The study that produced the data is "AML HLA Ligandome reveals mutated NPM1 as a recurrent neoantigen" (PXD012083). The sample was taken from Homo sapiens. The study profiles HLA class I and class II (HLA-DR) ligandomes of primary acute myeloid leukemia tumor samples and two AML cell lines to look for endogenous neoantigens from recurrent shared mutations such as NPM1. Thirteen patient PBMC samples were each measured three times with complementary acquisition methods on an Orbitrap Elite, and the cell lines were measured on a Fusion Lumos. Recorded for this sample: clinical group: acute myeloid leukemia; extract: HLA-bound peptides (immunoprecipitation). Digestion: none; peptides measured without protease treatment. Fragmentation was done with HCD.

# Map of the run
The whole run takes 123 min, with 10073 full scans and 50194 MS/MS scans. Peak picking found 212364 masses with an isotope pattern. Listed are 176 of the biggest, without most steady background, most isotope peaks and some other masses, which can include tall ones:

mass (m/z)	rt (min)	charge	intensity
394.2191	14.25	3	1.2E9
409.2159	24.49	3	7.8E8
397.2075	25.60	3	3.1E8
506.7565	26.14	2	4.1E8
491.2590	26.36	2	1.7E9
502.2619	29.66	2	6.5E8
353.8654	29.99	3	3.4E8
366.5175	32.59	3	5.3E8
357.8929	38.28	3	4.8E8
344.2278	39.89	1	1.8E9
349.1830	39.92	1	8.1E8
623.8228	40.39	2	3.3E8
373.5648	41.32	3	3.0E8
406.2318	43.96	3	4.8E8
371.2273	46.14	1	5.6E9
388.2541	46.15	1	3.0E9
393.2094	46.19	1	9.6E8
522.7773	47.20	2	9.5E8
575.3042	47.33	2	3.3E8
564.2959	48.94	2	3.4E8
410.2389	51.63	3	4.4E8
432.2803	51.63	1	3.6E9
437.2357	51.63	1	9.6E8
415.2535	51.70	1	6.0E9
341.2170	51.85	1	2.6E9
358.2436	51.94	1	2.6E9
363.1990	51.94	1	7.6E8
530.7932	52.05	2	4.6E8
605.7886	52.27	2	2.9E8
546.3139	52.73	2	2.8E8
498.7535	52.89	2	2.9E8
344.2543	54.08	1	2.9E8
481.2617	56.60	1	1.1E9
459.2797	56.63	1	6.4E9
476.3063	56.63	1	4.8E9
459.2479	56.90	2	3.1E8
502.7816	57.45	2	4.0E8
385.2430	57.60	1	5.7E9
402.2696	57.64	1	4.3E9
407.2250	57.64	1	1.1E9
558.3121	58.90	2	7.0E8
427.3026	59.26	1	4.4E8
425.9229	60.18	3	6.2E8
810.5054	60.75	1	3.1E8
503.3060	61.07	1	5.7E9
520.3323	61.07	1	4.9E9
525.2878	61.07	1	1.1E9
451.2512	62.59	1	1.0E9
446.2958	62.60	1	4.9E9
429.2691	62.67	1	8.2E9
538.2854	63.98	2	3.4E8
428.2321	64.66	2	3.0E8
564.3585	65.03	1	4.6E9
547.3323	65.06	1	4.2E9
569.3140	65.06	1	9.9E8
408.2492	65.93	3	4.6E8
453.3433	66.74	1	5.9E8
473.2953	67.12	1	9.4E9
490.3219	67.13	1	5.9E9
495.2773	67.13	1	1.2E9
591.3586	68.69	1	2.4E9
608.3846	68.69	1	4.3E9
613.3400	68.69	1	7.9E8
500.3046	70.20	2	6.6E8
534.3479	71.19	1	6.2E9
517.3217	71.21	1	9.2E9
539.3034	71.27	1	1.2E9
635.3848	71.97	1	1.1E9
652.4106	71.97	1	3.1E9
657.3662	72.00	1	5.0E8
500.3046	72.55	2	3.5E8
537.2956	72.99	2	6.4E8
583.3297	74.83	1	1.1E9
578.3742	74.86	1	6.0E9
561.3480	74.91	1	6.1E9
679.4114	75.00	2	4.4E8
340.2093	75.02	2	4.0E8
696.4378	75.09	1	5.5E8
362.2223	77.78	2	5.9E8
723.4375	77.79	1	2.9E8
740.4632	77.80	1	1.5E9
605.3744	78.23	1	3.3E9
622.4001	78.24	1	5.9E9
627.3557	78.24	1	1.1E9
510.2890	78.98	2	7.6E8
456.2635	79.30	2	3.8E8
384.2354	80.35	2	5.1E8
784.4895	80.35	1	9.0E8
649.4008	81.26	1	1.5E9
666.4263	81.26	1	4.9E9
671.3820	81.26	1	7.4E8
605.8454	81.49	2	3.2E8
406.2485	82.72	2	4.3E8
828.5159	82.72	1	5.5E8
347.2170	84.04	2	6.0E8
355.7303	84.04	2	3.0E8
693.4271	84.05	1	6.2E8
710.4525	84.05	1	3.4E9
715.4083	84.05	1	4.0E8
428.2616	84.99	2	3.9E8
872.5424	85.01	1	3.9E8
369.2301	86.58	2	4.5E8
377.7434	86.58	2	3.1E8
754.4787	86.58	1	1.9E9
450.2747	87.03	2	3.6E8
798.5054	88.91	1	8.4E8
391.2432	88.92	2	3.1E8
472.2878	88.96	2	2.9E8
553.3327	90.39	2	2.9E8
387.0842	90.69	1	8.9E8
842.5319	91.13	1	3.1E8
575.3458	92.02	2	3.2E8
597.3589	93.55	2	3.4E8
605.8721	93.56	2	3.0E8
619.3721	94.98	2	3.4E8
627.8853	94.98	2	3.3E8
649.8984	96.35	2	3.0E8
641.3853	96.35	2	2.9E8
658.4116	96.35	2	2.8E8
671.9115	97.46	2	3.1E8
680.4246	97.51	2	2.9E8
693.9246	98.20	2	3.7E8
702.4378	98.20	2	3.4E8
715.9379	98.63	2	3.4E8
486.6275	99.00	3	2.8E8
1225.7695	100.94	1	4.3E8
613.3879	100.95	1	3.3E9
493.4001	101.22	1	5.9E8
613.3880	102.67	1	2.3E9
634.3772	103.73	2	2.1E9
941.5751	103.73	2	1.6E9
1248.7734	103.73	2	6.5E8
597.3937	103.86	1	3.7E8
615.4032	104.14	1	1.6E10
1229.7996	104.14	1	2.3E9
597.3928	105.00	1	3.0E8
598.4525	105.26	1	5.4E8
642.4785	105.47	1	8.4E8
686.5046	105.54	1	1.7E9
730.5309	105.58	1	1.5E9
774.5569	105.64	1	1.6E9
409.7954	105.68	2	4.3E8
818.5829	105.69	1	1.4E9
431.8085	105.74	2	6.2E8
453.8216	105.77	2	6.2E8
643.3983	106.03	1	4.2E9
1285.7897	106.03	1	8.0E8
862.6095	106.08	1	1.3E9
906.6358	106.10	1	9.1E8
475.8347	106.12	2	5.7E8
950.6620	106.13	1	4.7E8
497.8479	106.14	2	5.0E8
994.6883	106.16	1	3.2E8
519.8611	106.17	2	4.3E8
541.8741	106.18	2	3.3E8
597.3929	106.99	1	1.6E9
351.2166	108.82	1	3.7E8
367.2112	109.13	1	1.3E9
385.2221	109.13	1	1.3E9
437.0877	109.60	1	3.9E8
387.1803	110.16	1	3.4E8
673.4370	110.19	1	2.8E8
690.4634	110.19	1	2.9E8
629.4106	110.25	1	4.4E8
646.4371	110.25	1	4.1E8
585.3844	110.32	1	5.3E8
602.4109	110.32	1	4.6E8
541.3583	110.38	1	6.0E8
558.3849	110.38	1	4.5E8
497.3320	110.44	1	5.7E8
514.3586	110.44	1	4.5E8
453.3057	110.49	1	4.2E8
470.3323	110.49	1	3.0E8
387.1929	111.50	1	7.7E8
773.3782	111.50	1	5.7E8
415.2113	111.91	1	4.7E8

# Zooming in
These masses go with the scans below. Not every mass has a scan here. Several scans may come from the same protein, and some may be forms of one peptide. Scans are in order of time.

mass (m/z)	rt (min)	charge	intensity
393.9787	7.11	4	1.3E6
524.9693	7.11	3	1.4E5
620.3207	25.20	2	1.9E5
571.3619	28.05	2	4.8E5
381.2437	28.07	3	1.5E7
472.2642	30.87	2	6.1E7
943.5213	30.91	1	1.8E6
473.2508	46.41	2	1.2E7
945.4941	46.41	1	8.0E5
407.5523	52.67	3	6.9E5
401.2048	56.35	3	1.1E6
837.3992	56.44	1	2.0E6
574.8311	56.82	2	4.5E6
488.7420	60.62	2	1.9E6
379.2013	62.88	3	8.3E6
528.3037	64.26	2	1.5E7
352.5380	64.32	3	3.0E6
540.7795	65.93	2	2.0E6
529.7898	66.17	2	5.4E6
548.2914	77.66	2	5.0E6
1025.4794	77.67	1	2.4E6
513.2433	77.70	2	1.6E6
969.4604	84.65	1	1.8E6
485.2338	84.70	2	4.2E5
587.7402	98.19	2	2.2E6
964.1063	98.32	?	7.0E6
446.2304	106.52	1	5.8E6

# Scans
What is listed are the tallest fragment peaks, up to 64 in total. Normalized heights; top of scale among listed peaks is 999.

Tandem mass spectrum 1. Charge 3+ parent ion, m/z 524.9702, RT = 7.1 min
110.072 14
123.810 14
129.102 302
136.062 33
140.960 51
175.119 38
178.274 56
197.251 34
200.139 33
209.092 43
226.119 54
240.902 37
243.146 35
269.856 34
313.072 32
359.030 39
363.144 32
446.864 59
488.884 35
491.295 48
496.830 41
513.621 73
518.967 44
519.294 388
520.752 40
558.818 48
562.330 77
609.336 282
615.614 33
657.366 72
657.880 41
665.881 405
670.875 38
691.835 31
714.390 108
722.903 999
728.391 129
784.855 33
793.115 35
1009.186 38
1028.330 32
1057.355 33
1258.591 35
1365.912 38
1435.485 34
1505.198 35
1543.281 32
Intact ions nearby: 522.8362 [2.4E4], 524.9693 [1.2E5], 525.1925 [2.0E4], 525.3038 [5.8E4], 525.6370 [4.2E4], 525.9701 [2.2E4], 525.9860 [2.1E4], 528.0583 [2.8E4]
Peak assignments: y1 = 175.119, y4 = 491.295, y5 = 562.330, y10 2+ = 558.818, y11 2+ = 609.336, y12 2+ = 665.881, y13 2+ = 722.903, b2 = 243.146, y12-NH3 2+ = 657.366, y13-NH3 2+ = 714.390, b2-NH3 = 226.119, precursor-H2O 3+ = 518.967, precursor-NH3 3+ = 519.294, internal AK = 200.139
Candidates:
1. KNITQRGNVAKTSR: very high
Source protein: Stress-associated endoplasmic reticulum protein 1 (SERP1, Q9Y6X1)

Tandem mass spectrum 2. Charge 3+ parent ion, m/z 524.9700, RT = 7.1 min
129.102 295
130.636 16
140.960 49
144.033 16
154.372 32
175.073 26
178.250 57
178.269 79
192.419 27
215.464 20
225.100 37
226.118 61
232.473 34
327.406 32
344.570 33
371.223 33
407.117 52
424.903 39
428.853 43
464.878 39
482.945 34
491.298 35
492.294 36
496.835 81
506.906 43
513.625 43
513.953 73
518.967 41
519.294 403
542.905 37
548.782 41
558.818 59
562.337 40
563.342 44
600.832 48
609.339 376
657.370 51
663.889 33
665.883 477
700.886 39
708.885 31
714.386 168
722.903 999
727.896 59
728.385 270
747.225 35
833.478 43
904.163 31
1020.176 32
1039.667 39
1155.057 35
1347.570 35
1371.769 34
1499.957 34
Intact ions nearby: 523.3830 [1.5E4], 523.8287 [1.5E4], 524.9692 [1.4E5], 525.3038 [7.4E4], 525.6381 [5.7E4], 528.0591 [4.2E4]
Same precursor as scan 1 and at about the same time. Recurring here: that scan's y4, y5, y10 2+, y11 2+, y12 2+ and y13 2+.
Peak assignments: y4 = 491.298, y5 = 562.337, y10 2+ = 558.818, y11 2+ = 609.339, y12 2+ = 665.883, y13 2+ = 722.903, b6 2+ = 371.223, y11-NH3 2+ = 600.832, y12-NH3 2+ = 657.370, y13-NH3 2+ = 714.386, b2-NH3 = 226.118, precursor-H2O 3+ = 518.967, precursor-NH3 3+ = 519.294
Candidates:
1. KNITQRGNVAKTSR: very high
Source protein: Stress-associated endoplasmic reticulum protein 1 (SERP1, Q9Y6X1)

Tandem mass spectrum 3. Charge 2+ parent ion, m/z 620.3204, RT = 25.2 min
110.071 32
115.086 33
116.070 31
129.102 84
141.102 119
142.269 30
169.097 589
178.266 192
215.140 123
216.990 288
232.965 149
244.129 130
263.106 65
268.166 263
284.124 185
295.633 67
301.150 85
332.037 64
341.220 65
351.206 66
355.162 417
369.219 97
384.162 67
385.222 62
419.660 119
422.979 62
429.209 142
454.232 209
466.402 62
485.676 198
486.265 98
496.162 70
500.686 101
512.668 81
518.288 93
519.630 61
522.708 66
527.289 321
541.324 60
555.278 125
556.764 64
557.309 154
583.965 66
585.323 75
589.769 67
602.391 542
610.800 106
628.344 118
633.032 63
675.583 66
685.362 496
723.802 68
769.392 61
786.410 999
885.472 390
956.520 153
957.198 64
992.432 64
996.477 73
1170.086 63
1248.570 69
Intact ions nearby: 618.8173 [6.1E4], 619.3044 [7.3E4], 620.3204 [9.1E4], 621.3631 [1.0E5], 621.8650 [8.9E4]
Peak assignments: y2 = 244.129, y3 = 301.150, y4 = 429.209, y5 = 557.309, y6 = 628.344, y7 = 685.362, y8 = 786.410, y9 = 885.472, y10 = 956.520, y11 2+ = 527.289, b3 = 284.124, b4 = 355.162, b5 = 454.232, b6 = 555.278, y8-NH3 = 769.392, y11-H2O 2+ = 518.288, internal PA-CO = 141.102, internal PA = 169.097, internal PAV = 268.166, internal GAKQ = 385.222
Candidates:
1. ADPAVTGAKQGPQ: very high
Source protein: Ras-related protein Rab-3A (RAB3A, P20336)

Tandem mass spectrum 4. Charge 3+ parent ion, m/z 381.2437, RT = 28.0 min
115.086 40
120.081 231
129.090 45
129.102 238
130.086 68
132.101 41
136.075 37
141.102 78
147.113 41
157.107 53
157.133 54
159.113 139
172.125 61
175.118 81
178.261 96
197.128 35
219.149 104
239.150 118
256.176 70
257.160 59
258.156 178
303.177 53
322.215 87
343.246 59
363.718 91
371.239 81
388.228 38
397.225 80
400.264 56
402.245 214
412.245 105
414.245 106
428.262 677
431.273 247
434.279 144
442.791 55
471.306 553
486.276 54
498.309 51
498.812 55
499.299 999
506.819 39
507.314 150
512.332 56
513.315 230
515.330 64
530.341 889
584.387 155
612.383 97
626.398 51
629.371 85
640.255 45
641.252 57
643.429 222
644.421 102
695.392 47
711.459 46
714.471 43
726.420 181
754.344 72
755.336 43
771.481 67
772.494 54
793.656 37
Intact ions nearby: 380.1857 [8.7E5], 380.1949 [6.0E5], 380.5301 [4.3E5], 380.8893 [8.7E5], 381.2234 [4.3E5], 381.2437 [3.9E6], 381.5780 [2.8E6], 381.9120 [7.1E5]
Peak assignments: y1 = 147.113, y3 = 431.273, y4 = 530.341, y5 = 643.429, y5 2+ = 322.215, y6 = 714.471, y7 = 771.481, y8 2+ = 442.791, b2 = 258.156, b3 = 371.239, b4 = 428.262, b5 = 499.299, b6 = 612.383, b7 = 711.459, b8 2+ = 434.279, b9 2+ = 498.309, y1-H2O = 129.102, y1-NH3 = 130.086, y3-NH3 = 414.245, y4-H2O = 512.332, y4-NH3 = 513.315, y4-NH3 2+ = 257.160, y5-NH3 = 626.398, a3 = 343.246, a4 = 400.264, a5 = 471.306, a6 = 584.387, internal VR = 256.176, b9 2+ M+1 = 498.812
Candidates:
1. RTLGAIVRQK: very high
Source protein: Peroxisomal multifunctional enzyme type 2 (HSD17B4, P51659)

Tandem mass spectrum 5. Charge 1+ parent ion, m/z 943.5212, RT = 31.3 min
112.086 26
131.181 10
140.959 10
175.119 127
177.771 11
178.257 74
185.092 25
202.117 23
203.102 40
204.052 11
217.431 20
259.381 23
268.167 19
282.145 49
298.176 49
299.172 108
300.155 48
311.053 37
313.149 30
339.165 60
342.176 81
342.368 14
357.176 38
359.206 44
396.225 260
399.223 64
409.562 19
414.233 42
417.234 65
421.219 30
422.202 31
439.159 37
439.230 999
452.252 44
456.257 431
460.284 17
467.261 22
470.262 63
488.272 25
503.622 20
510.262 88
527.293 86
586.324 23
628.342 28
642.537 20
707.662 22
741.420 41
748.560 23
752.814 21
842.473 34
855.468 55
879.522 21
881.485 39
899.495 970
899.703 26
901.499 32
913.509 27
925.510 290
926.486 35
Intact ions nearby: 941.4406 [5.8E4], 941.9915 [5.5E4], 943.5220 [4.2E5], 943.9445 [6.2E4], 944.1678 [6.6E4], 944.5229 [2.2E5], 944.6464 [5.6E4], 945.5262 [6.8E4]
Peak assignments: y1 = 175.119, y3 = 359.206, y4 = 456.257, y5 = 527.293, y6 = 628.342, y7 = 741.420, y8 = 842.473, b2 = 203.102, b4 = 417.234, b5 = 488.272, y4-NH3 = 439.230, y5-NH3 = 510.262, b4-H2O = 399.223, b5-H2O = 470.262, precursor-H2O = 925.510, precursor-NH3 = 926.486, internal PS = 185.092, internal PPS = 282.145, Imm-R-NH3 = 112.086
Candidates:
1. TTITAPPSR: very high
Source protein: Stearoyl-CoA desaturase (SCD, O00767)

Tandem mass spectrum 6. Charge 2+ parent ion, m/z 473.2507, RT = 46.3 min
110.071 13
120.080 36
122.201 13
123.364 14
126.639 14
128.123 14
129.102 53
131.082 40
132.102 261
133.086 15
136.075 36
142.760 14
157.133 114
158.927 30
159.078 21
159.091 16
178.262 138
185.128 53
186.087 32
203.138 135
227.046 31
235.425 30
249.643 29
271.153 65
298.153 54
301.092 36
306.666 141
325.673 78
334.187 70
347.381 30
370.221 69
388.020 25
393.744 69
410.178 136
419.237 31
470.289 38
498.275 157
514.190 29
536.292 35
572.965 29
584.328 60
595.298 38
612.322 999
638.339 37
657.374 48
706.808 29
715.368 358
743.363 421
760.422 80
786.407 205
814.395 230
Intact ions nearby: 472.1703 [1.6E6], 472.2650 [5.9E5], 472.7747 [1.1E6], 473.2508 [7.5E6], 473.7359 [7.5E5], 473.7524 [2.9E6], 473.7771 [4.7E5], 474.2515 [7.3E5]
Peak assignments: y1 = 132.102, y2 = 203.138, b2 = 271.153, b3 = 370.221, b4 = 498.275, b4 2+ = 249.643, b5 = 612.322, b5 2+ = 306.666, b6 = 743.363, b7 = 814.395, y2-H2O = 185.128, b5-NH3 = 595.298, b5-NH3 2+ = 298.153, a5 = 584.328, a6 = 715.368, a7 = 786.407
Candidates:
1. NRVQNMAL: very high
Source protein: Translocon-associated protein subunit delta (SSR4, P51571)

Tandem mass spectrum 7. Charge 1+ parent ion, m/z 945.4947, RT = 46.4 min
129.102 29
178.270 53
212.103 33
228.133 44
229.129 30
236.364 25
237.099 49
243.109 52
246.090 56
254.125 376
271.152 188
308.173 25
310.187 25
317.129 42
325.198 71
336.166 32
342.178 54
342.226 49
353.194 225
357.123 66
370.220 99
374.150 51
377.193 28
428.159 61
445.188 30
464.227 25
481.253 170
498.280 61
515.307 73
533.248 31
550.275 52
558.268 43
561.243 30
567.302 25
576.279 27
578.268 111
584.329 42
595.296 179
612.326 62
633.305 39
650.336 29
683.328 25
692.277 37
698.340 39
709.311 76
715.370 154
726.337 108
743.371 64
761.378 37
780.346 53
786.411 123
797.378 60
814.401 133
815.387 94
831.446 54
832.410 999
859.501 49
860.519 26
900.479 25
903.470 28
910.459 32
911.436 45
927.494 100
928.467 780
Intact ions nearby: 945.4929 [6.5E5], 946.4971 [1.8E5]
The same neutral mass as scan 6, in a different charge state and at about the same time. Recurring here: that scan's b2, b3, b4, b5, b6 and b7.
Peak assignments: y5 = 576.279, y7 = 831.446, b2 = 271.152, b3 = 370.220, b4 = 498.280, b5 = 612.326, b6 = 743.371, b7 = 814.401, b4-NH3 = 481.253, b5-NH3 = 595.296, b6-NH3 = 726.337, b7-NH3 = 797.378, a3 = 342.226, a5 = 584.329, a6 = 715.370, a7 = 786.411, precursor-H2O = 927.494, precursor-NH3 = 928.467, internal NMA = 317.129, internal VQN = 342.178, internal QNM = 374.150, internal QNMA = 445.188
Candidates:
1. NRVQNMAL: very high
Source protein: Translocon-associated protein subunit delta (SSR4, P51571)

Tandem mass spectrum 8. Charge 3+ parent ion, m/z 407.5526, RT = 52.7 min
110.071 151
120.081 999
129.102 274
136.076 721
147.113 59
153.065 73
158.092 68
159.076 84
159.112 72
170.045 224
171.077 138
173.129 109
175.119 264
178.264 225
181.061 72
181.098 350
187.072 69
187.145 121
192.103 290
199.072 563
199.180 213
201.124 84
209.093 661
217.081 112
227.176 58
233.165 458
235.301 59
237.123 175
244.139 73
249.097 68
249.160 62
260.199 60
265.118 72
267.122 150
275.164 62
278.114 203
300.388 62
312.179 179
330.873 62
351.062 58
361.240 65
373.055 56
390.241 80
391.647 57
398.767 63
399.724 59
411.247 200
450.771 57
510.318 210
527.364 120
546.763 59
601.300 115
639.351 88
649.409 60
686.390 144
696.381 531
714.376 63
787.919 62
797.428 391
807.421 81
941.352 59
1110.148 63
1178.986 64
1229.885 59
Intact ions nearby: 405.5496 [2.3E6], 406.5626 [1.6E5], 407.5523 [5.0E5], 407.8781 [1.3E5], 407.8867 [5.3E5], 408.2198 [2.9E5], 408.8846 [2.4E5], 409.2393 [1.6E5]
Peak assignments: y1 = 175.119, y2 = 312.179, y3 = 411.247, y4 = 510.318, y6 = 696.381, y7 = 797.428, y1-NH3 = 158.092, a2 = 233.165, Imm-H = 110.071, Imm-F = 120.081, Imm-Y = 136.076
Candidates:
1. FIYTGEVVHR: very high
Source protein: Plexin domain-containing protein 2 (PLXDC2, Q6UX71)

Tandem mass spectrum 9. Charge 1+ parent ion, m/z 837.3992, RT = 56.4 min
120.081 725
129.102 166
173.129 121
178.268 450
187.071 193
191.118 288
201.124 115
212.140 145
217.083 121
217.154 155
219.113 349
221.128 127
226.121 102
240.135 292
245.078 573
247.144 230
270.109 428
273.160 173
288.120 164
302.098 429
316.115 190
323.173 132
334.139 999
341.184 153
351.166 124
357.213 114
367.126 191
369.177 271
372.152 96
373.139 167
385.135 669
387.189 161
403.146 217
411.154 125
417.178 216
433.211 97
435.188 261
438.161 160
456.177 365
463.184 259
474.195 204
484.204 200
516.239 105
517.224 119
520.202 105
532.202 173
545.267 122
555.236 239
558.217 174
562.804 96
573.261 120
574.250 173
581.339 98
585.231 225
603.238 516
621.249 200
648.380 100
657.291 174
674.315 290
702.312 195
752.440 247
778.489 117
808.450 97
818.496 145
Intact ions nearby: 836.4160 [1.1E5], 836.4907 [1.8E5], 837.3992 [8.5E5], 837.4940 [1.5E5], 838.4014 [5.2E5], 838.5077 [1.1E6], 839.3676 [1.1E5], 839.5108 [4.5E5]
Peak assignments: y2 = 217.154, b2 = 219.113, b3 = 334.139, b4 = 463.184, b5 = 520.202, b6 = 621.249, y4-H2O = 357.213, b6-H2O = 603.238, b7-H2O = 702.312, a2 = 191.118, a4 = 435.188, internal EGT-H2O = 270.109, internal EGT = 288.120, internal DEG = 302.098, internal ADE = 316.115, internal EGTV = 387.189, internal DEGT = 403.146, Imm-F = 120.081
Candidates:
1. FADEGTVV: very high
Source protein: Putative E3 ubiquitin-protein ligase UBR7 (UBR7, Q8N806)

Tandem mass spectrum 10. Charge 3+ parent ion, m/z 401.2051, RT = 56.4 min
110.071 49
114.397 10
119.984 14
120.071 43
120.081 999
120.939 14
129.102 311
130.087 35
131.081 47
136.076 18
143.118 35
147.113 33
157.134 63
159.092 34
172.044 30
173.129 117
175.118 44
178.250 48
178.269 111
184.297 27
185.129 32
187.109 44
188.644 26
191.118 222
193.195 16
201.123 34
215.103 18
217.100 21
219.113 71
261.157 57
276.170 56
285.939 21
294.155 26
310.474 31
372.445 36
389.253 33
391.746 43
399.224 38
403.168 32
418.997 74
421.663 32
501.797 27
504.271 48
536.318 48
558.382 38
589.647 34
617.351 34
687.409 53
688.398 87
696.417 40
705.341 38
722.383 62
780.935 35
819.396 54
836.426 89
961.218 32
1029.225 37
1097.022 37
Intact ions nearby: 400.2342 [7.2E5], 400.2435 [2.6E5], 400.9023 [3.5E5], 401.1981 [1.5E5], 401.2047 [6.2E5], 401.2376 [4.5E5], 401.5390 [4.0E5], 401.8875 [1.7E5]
Peak assignments: y1 = 147.113, y2 = 261.157, y2 2+ = 131.081, y3 = 389.253, y4 = 536.318, y6 = 722.383, y7 = 836.426, b2 = 219.113, y1-H2O = 129.102, y1-NH3 = 130.087, y7-NH3 = 819.396, a2 = 191.118, internal FK = 276.170, Imm-F = 120.081
Candidates:
1. FAFNGEFKNK: very high
Source protein: Inorganic pyrophosphatase 2, mitochondrial (PPA2, Q9H2U2)

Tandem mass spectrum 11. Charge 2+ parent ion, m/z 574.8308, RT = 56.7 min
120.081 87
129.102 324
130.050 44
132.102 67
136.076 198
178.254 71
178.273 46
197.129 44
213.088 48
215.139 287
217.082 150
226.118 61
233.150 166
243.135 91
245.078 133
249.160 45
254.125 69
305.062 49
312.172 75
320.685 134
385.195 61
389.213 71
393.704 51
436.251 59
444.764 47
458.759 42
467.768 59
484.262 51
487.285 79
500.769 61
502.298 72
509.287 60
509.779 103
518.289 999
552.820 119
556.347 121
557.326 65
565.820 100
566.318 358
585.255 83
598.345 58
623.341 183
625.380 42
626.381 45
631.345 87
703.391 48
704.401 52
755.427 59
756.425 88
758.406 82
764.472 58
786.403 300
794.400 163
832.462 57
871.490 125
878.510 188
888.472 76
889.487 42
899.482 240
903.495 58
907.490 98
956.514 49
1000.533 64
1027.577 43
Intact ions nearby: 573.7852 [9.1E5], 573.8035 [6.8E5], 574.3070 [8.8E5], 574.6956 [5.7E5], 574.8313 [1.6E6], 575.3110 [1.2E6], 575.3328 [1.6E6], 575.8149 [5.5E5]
Peak assignments: y1 = 132.102, y2 = 233.150, y6 = 764.472, y7 = 878.510, b3 = 385.195, b4 = 484.262, b5 2+ = 320.685, b7 2+ = 458.759, y2-H2O = 215.139, b2-NH3 = 254.125, b5-NH3 = 623.341, b5-NH3 2+ = 312.172, b6-NH3 = 786.403, b6-NH3 2+ = 393.704, b7-NH3 = 899.482, b8-NH3 = 1000.533, b8-NH3 2+ = 500.769, precursor-H2O 2+ = 565.820, precursor-NH3 2+ = 566.318, Imm-Y = 136.076
Candidates:
1. NRNVRYLTL: very high
Source protein: Aldo-keto reductase family 1 member C1 (AKR1C1, Q04828) (or a close relative)

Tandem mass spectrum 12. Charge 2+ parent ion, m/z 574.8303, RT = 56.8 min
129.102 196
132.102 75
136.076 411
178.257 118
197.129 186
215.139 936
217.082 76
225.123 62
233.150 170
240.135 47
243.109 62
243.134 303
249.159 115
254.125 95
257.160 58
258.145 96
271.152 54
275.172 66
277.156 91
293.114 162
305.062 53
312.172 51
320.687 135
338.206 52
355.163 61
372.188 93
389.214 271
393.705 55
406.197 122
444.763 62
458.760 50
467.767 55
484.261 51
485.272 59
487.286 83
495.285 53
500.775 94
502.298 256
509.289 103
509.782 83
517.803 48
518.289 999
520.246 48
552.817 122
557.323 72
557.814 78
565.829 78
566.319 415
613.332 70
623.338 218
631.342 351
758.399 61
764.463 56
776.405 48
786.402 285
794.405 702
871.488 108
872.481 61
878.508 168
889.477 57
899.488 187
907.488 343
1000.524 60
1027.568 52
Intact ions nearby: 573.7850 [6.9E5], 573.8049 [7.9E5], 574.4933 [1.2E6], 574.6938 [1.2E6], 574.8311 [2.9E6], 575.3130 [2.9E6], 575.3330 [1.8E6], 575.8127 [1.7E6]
The same precursor as scan 11 and at about the same time. The peaks in common include that scan's b4, b5 2+, b7 2+, y1, y2, y6 and y7.
Peak assignments: y1 = 132.102, y2 = 233.150, y4 = 509.289, y6 = 764.463, y7 = 878.508, y8 2+ = 517.803, b2 = 271.152, b4 = 484.261, b5 2+ = 320.687, b7 2+ = 458.760, y2-H2O = 215.139, b2-NH3 = 254.125, b5-NH3 = 623.338, b5-NH3 2+ = 312.172, b6-NH3 = 786.402, b6-NH3 2+ = 393.705, b7-NH3 = 899.488, b8-NH3 = 1000.524, b8-NH3 2+ = 500.775, precursor-H2O 2+ = 565.829, precursor-NH3 2+ = 566.319, Imm-Y = 136.076
Candidates:
1. NRNVRYLTL: very high
Source protein: Aldo-keto reductase family 1 member C1 (AKR1C1, Q04828) (or a close relative)

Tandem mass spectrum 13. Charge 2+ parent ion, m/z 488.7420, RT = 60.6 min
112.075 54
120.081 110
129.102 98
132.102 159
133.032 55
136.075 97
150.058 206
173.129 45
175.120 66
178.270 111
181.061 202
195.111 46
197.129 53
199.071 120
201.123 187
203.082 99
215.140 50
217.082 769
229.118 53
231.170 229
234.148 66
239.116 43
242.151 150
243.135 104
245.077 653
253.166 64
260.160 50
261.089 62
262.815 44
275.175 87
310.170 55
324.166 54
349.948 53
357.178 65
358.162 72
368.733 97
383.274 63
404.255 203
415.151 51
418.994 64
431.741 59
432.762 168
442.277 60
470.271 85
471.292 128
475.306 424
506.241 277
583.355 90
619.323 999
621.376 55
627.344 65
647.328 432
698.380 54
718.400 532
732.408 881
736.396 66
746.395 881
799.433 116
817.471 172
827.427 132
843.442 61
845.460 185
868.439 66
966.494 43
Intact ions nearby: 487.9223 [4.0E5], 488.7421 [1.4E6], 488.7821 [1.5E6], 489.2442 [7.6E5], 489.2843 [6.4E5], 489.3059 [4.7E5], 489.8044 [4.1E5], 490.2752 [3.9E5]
Peak assignments: y1 = 150.058, y4 = 506.241, y5 = 619.323, y6 = 732.408, b2 = 245.077, b3 = 358.162, b5 = 627.344, b6 = 698.380, b7 = 827.427, y2-H2O = 261.089, y7-H2O = 843.442, a2 = 217.082, a7 = 799.433, internal ILR = 383.274, internal LRAE = 470.271
Candidates:
1. DEILRAEM: very high
Source protein: E3 ubiquitin-protein ligase UBR3 (UBR3, Q6ZT12)

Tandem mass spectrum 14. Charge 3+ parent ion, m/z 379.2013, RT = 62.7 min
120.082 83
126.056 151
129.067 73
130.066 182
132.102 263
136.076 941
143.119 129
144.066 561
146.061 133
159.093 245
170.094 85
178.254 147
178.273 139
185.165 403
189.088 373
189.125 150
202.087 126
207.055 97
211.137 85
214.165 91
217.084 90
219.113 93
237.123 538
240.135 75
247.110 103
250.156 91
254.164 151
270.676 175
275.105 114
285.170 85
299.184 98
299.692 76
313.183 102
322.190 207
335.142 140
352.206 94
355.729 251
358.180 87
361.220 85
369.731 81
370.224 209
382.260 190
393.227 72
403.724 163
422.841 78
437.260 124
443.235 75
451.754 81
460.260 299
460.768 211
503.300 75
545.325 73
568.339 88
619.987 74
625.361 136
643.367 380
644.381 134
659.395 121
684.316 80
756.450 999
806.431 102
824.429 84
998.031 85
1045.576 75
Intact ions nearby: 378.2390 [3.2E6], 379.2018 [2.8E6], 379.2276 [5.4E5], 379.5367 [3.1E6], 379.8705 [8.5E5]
Peak assignments: none
Candidates: no confident match

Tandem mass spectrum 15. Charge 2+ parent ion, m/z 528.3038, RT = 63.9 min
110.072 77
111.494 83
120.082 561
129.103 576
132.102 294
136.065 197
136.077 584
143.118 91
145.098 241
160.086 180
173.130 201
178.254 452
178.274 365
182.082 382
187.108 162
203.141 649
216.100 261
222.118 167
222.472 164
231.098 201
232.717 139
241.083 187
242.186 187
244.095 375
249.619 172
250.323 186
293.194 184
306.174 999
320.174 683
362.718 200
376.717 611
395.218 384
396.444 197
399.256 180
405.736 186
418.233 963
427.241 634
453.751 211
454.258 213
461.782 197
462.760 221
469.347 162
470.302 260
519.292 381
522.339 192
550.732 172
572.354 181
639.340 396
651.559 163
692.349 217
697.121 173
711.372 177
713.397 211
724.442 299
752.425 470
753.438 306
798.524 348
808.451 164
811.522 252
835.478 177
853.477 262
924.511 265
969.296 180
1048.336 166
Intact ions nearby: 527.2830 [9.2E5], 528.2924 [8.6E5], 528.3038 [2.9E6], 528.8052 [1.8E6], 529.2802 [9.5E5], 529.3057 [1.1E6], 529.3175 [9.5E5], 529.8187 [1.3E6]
Peak assignments: y1 = 132.102, y2 = 203.141, b3 = 395.218, b5 = 639.340, b5 2+ = 320.174, b6 = 752.425, b6 2+ = 376.717, b7 = 853.477, b7 2+ = 427.241, b8 = 924.511, b8 2+ = 462.760, b7-H2O 2+ = 418.233, b8-H2O 2+ = 453.751, Imm-H = 110.072, Imm-F = 120.082
Candidates:
1. TRHPFLTAL: very high
Source protein: RAC-beta serine/threonine-protein kinase (AKT2, P31751)

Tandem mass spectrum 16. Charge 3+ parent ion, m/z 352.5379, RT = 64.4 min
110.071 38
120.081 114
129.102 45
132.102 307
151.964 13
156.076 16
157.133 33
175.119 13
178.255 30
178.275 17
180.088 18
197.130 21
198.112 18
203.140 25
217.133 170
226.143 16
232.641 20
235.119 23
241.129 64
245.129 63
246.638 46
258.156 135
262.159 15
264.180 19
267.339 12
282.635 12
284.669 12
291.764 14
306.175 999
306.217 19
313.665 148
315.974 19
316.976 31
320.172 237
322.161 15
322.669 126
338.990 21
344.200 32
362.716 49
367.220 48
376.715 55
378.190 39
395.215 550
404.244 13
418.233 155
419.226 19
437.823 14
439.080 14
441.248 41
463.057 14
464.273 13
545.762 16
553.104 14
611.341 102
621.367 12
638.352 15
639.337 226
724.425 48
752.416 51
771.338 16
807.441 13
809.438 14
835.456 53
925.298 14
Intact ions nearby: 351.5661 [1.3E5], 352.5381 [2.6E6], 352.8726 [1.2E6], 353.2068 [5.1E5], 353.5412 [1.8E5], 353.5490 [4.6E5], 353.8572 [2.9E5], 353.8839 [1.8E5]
The same neutral mass as scan 15, at another charge and at about the same time. Recurring here: scan 15's b3, b5, b5 2+, b6, b6 2+, y1 and y2.
Peak assignments: y1 = 132.102, y2 = 203.140, b2 = 258.156, b3 = 395.215, b3 2+ = 198.112, b4 2+ = 246.638, b5 = 639.337, b5 2+ = 320.172, b6 = 752.416, b6 2+ = 376.715, b2-NH3 = 241.129, b3-NH3 = 378.190, b7-H2O = 835.456, b7-H2O 2+ = 418.233, a3 = 367.220, a5 = 611.341, a6 = 724.425, internal PF-CO = 217.133, internal HP = 235.119, internal PF = 245.129, Imm-H = 110.071, Imm-F = 120.081
Candidates:
1. TRHPFLTAL: very high
Source protein: RAC-beta serine/threonine-protein kinase (AKT2, P31751)

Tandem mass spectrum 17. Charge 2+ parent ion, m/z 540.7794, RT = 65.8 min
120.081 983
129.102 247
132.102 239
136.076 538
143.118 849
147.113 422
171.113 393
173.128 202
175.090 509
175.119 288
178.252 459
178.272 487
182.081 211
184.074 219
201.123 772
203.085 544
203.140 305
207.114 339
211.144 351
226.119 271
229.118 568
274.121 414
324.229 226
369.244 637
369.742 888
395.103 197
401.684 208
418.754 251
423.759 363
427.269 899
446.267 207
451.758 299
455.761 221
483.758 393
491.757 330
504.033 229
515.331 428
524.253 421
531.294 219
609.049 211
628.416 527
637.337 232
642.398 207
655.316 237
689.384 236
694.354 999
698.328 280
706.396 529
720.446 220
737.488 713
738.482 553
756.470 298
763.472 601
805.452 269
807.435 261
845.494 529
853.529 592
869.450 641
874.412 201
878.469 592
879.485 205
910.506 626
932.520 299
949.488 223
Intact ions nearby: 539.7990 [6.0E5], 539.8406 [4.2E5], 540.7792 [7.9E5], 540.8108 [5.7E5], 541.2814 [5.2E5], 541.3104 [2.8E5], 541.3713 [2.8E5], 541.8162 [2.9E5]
Peak assignments: y1 = 175.119, y4 = 524.253, y5 = 637.337, y6 = 694.354, y7 = 807.435, y8 = 878.469, b2 = 203.085, b3 = 274.121, a2 = 175.090, Imm-Y = 136.076
Candidates:
1. MAALGLAYDR: very high
Source protein: Stearoyl-CoA desaturase (SCD, O00767)

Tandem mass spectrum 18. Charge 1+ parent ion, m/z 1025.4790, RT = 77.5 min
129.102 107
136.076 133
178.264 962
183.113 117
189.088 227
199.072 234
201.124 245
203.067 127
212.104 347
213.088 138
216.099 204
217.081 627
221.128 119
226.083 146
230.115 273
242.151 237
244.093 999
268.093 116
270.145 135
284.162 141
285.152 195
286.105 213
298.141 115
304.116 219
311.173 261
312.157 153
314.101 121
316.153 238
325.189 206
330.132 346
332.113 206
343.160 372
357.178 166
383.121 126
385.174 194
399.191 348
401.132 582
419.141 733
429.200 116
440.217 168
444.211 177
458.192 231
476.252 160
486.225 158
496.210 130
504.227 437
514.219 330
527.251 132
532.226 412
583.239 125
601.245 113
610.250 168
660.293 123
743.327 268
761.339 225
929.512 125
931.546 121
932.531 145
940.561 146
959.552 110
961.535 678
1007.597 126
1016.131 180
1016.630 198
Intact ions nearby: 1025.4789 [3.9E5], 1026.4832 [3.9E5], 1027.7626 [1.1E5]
Peak assignments: b2 = 217.081, b3 = 304.116, b4 = 419.141, b5 = 532.226, b6 = 660.293, b7 = 761.339, y4-H2O = 476.252, b4-H2O = 401.132, b5-H2O = 514.219, b7-H2O = 743.327, a2 = 189.088, internal SDL-H2O = 298.141, internal ESD-H2O = 314.101, internal SDL = 316.153, internal ESD = 332.113, internal DLQ = 357.178, internal SDLQ = 444.211
Candidates:
1. SESDLQTVF: very high
Source protein: Putative E3 ubiquitin-protein ligase UBR7 (UBR7, Q8N806)

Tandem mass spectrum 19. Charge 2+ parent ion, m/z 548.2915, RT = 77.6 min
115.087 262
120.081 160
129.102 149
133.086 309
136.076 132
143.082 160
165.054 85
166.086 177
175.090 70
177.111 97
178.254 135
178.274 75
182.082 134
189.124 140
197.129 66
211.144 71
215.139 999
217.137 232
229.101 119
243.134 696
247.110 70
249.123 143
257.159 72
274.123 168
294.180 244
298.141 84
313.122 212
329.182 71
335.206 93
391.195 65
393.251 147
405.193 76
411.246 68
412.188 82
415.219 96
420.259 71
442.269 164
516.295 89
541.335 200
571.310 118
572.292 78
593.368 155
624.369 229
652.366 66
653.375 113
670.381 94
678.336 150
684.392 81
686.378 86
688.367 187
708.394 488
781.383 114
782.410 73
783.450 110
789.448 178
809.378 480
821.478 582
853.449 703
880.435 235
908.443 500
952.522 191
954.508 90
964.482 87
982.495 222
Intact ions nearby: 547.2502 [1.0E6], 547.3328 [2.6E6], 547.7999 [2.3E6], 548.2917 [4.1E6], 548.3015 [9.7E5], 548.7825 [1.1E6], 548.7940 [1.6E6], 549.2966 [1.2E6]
Peak assignments: y1 = 166.086, y2 = 313.122, y3 = 412.188, y5 = 653.375, y6 = 782.410, y7 = 853.449, y8 = 982.495, b2 = 243.134, b5 = 571.310, b6 = 684.392, b7 = 783.450, y2-CH4SO = 249.123, y7-CH4SO = 789.448, y8-H2O = 964.482, a2 = 215.139, precursor-CH4SO 2+ = 516.295, internal AEK = 329.182, internal AEKL = 442.269, Imm-F = 120.081
Candidates:
1. LEAEKLVM[+15.9949]F: very high
Source protein: Stearoyl-CoA desaturase (SCD, O00767)

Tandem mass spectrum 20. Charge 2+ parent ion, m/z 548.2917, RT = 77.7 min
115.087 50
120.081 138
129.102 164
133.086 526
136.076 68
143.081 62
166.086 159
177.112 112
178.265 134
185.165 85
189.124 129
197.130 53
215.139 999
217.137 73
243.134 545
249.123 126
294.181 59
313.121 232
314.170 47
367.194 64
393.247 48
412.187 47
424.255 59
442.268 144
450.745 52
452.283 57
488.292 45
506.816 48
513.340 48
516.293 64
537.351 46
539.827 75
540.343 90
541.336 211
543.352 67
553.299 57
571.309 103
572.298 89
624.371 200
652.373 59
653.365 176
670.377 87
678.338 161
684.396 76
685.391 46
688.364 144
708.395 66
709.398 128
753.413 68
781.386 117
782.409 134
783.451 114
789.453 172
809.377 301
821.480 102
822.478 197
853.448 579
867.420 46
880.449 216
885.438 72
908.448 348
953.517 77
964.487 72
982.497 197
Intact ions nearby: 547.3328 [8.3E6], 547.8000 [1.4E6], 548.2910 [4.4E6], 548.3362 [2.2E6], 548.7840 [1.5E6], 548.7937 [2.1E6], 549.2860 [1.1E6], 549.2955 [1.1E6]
Same precursor as scan 19 and at about the same time. Recurring here: that scan's b7, y1, y2, y3, y5, y6, y7 and y8.
Peak assignments: y1 = 166.086, y2 = 313.121, y3 = 412.187, y5 = 653.365, y6 = 782.409, y7 = 853.448, y8 = 982.497, b2 = 243.134, b3 = 314.170, b5 = 571.309, b6 = 684.396, b7 = 783.451, y2-CH4SO = 249.123, y7-CH4SO = 789.453, y8-H2O = 964.487, b5-H2O = 553.299, a2 = 215.139, precursor-CH4SO 2+ = 516.293, internal AEKL = 442.268, internal KLVM[+15.9949] = 488.292, Imm-F = 120.081
Candidates:
1. LEAEKLVM[+15.9949]F: very high
Source protein: Stearoyl-CoA desaturase (SCD, O00767)

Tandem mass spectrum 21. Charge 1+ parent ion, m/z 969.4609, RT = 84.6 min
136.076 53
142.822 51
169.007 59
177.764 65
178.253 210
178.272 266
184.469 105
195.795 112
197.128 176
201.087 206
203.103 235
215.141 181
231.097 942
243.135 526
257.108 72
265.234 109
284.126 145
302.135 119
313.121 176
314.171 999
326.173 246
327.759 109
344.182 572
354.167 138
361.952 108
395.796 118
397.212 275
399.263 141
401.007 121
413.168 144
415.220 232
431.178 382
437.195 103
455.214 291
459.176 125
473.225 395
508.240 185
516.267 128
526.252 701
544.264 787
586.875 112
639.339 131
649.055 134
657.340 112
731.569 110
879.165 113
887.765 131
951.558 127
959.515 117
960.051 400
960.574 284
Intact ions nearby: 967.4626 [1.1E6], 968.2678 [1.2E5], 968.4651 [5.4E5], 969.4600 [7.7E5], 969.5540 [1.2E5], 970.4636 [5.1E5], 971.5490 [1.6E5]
Peak assignments: y2 = 313.121, b2 = 231.097, b3 = 344.182, b4 = 473.225, b5 = 544.264, b6 = 657.340, b4-H2O = 455.214, b5-H2O = 526.252, b6-H2O = 639.339, a2 = 203.103, a5 = 516.267, internal LEA = 314.171, Imm-Y = 136.076
Candidates:
1. TELEAIMY: very high
Source protein: Peroxisomal multifunctional enzyme type 2 (HSD17B4, P51659)

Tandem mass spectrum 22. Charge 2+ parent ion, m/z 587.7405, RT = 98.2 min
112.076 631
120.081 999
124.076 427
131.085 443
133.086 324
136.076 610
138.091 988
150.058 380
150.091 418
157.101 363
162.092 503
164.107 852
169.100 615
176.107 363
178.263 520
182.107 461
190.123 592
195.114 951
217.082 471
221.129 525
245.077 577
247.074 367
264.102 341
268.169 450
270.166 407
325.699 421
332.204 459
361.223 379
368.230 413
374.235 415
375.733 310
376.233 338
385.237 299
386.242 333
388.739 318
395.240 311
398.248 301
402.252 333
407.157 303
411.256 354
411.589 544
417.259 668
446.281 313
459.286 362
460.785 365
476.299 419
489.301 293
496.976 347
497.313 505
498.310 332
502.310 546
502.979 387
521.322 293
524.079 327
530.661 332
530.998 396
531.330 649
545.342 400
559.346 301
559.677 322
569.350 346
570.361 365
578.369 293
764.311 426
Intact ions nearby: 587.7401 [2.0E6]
Peak assignments: y1 = 150.058, y2 = 264.102, b2 = 245.077, b6 = 764.311, y2-NH3 = 247.074, a2 = 217.082, Imm-F = 120.081, Imm-Y = 136.076
Candidates:
1. DEYENLFNM: moderate
Source protein: Inorganic pyrophosphatase 2, mitochondrial (PPA2, Q9H2U2), if the peptide is right

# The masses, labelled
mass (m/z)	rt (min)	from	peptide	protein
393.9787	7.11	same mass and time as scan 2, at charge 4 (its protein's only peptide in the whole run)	KNITQRGNVAKTSR	SERP1 (rests on one peptide)
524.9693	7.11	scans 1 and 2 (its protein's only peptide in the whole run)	KNITQRGNVAKTSR	SERP1 (rests on one peptide)
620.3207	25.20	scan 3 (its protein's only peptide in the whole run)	ADPAVTGAKQGPQ	RAB3A (rests on one peptide)
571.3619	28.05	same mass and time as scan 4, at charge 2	RTLGAIVRQK	HSD17B4
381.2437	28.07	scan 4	RTLGAIVRQK	HSD17B4
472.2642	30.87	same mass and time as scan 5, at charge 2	TTITAPPSR	SCD
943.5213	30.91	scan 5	TTITAPPSR	SCD
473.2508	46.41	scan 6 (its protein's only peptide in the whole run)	NRVQNMAL	SSR4 (rests on one peptide)
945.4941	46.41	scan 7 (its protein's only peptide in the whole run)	NRVQNMAL	SSR4 (rests on one peptide)
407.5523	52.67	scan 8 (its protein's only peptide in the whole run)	FIYTGEVVHR	PLXDC2 (rests on one peptide)
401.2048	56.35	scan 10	FAFNGEFKNK	PPA2
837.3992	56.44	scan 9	FADEGTVV	UBR7
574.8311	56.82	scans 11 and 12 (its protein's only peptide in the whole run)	NRNVRYLTL	AKR1C1 (or a close relative) (rests on one peptide)
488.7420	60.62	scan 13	DEILRAEM	UBR3
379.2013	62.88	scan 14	not assigned	-
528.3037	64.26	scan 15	TRHPFLTAL	AKT2
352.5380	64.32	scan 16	TRHPFLTAL	AKT2
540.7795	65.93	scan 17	MAALGLAYDR	SCD
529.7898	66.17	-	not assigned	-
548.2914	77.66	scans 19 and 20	LEAEKLVM[+15.9949]F	SCD
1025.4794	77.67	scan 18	SESDLQTVF	UBR7
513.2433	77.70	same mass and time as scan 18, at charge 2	SESDLQTVF	UBR7
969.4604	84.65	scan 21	TELEAIMY	HSD17B4
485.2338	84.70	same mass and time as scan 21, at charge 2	TELEAIMY	HSD17B4
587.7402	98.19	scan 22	DEYENLFNM (uncertain)	PPA2, if the peptide is right
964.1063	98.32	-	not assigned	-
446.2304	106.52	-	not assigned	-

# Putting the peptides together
- Scans 4 and 21: 2 peptides of Peroxisomal multifunctional enzyme type 2 (HSD17B4, P51659). These scans cover residues 251-260 and 340-347 of its 736 residues.
- Scans 5, 17, 19 and 20: 3 peptides of Stearoyl-CoA desaturase (SCD, O00767). These scans cover residues 18-26, 205-213 and 327-336 of its 359 residues.
- Scans 9 and 18: 2 peptides of Putative E3 ubiquitin-protein ligase UBR7 (UBR7, Q8N806). These scans cover residues 265-273 and 390-397 of its 425 residues.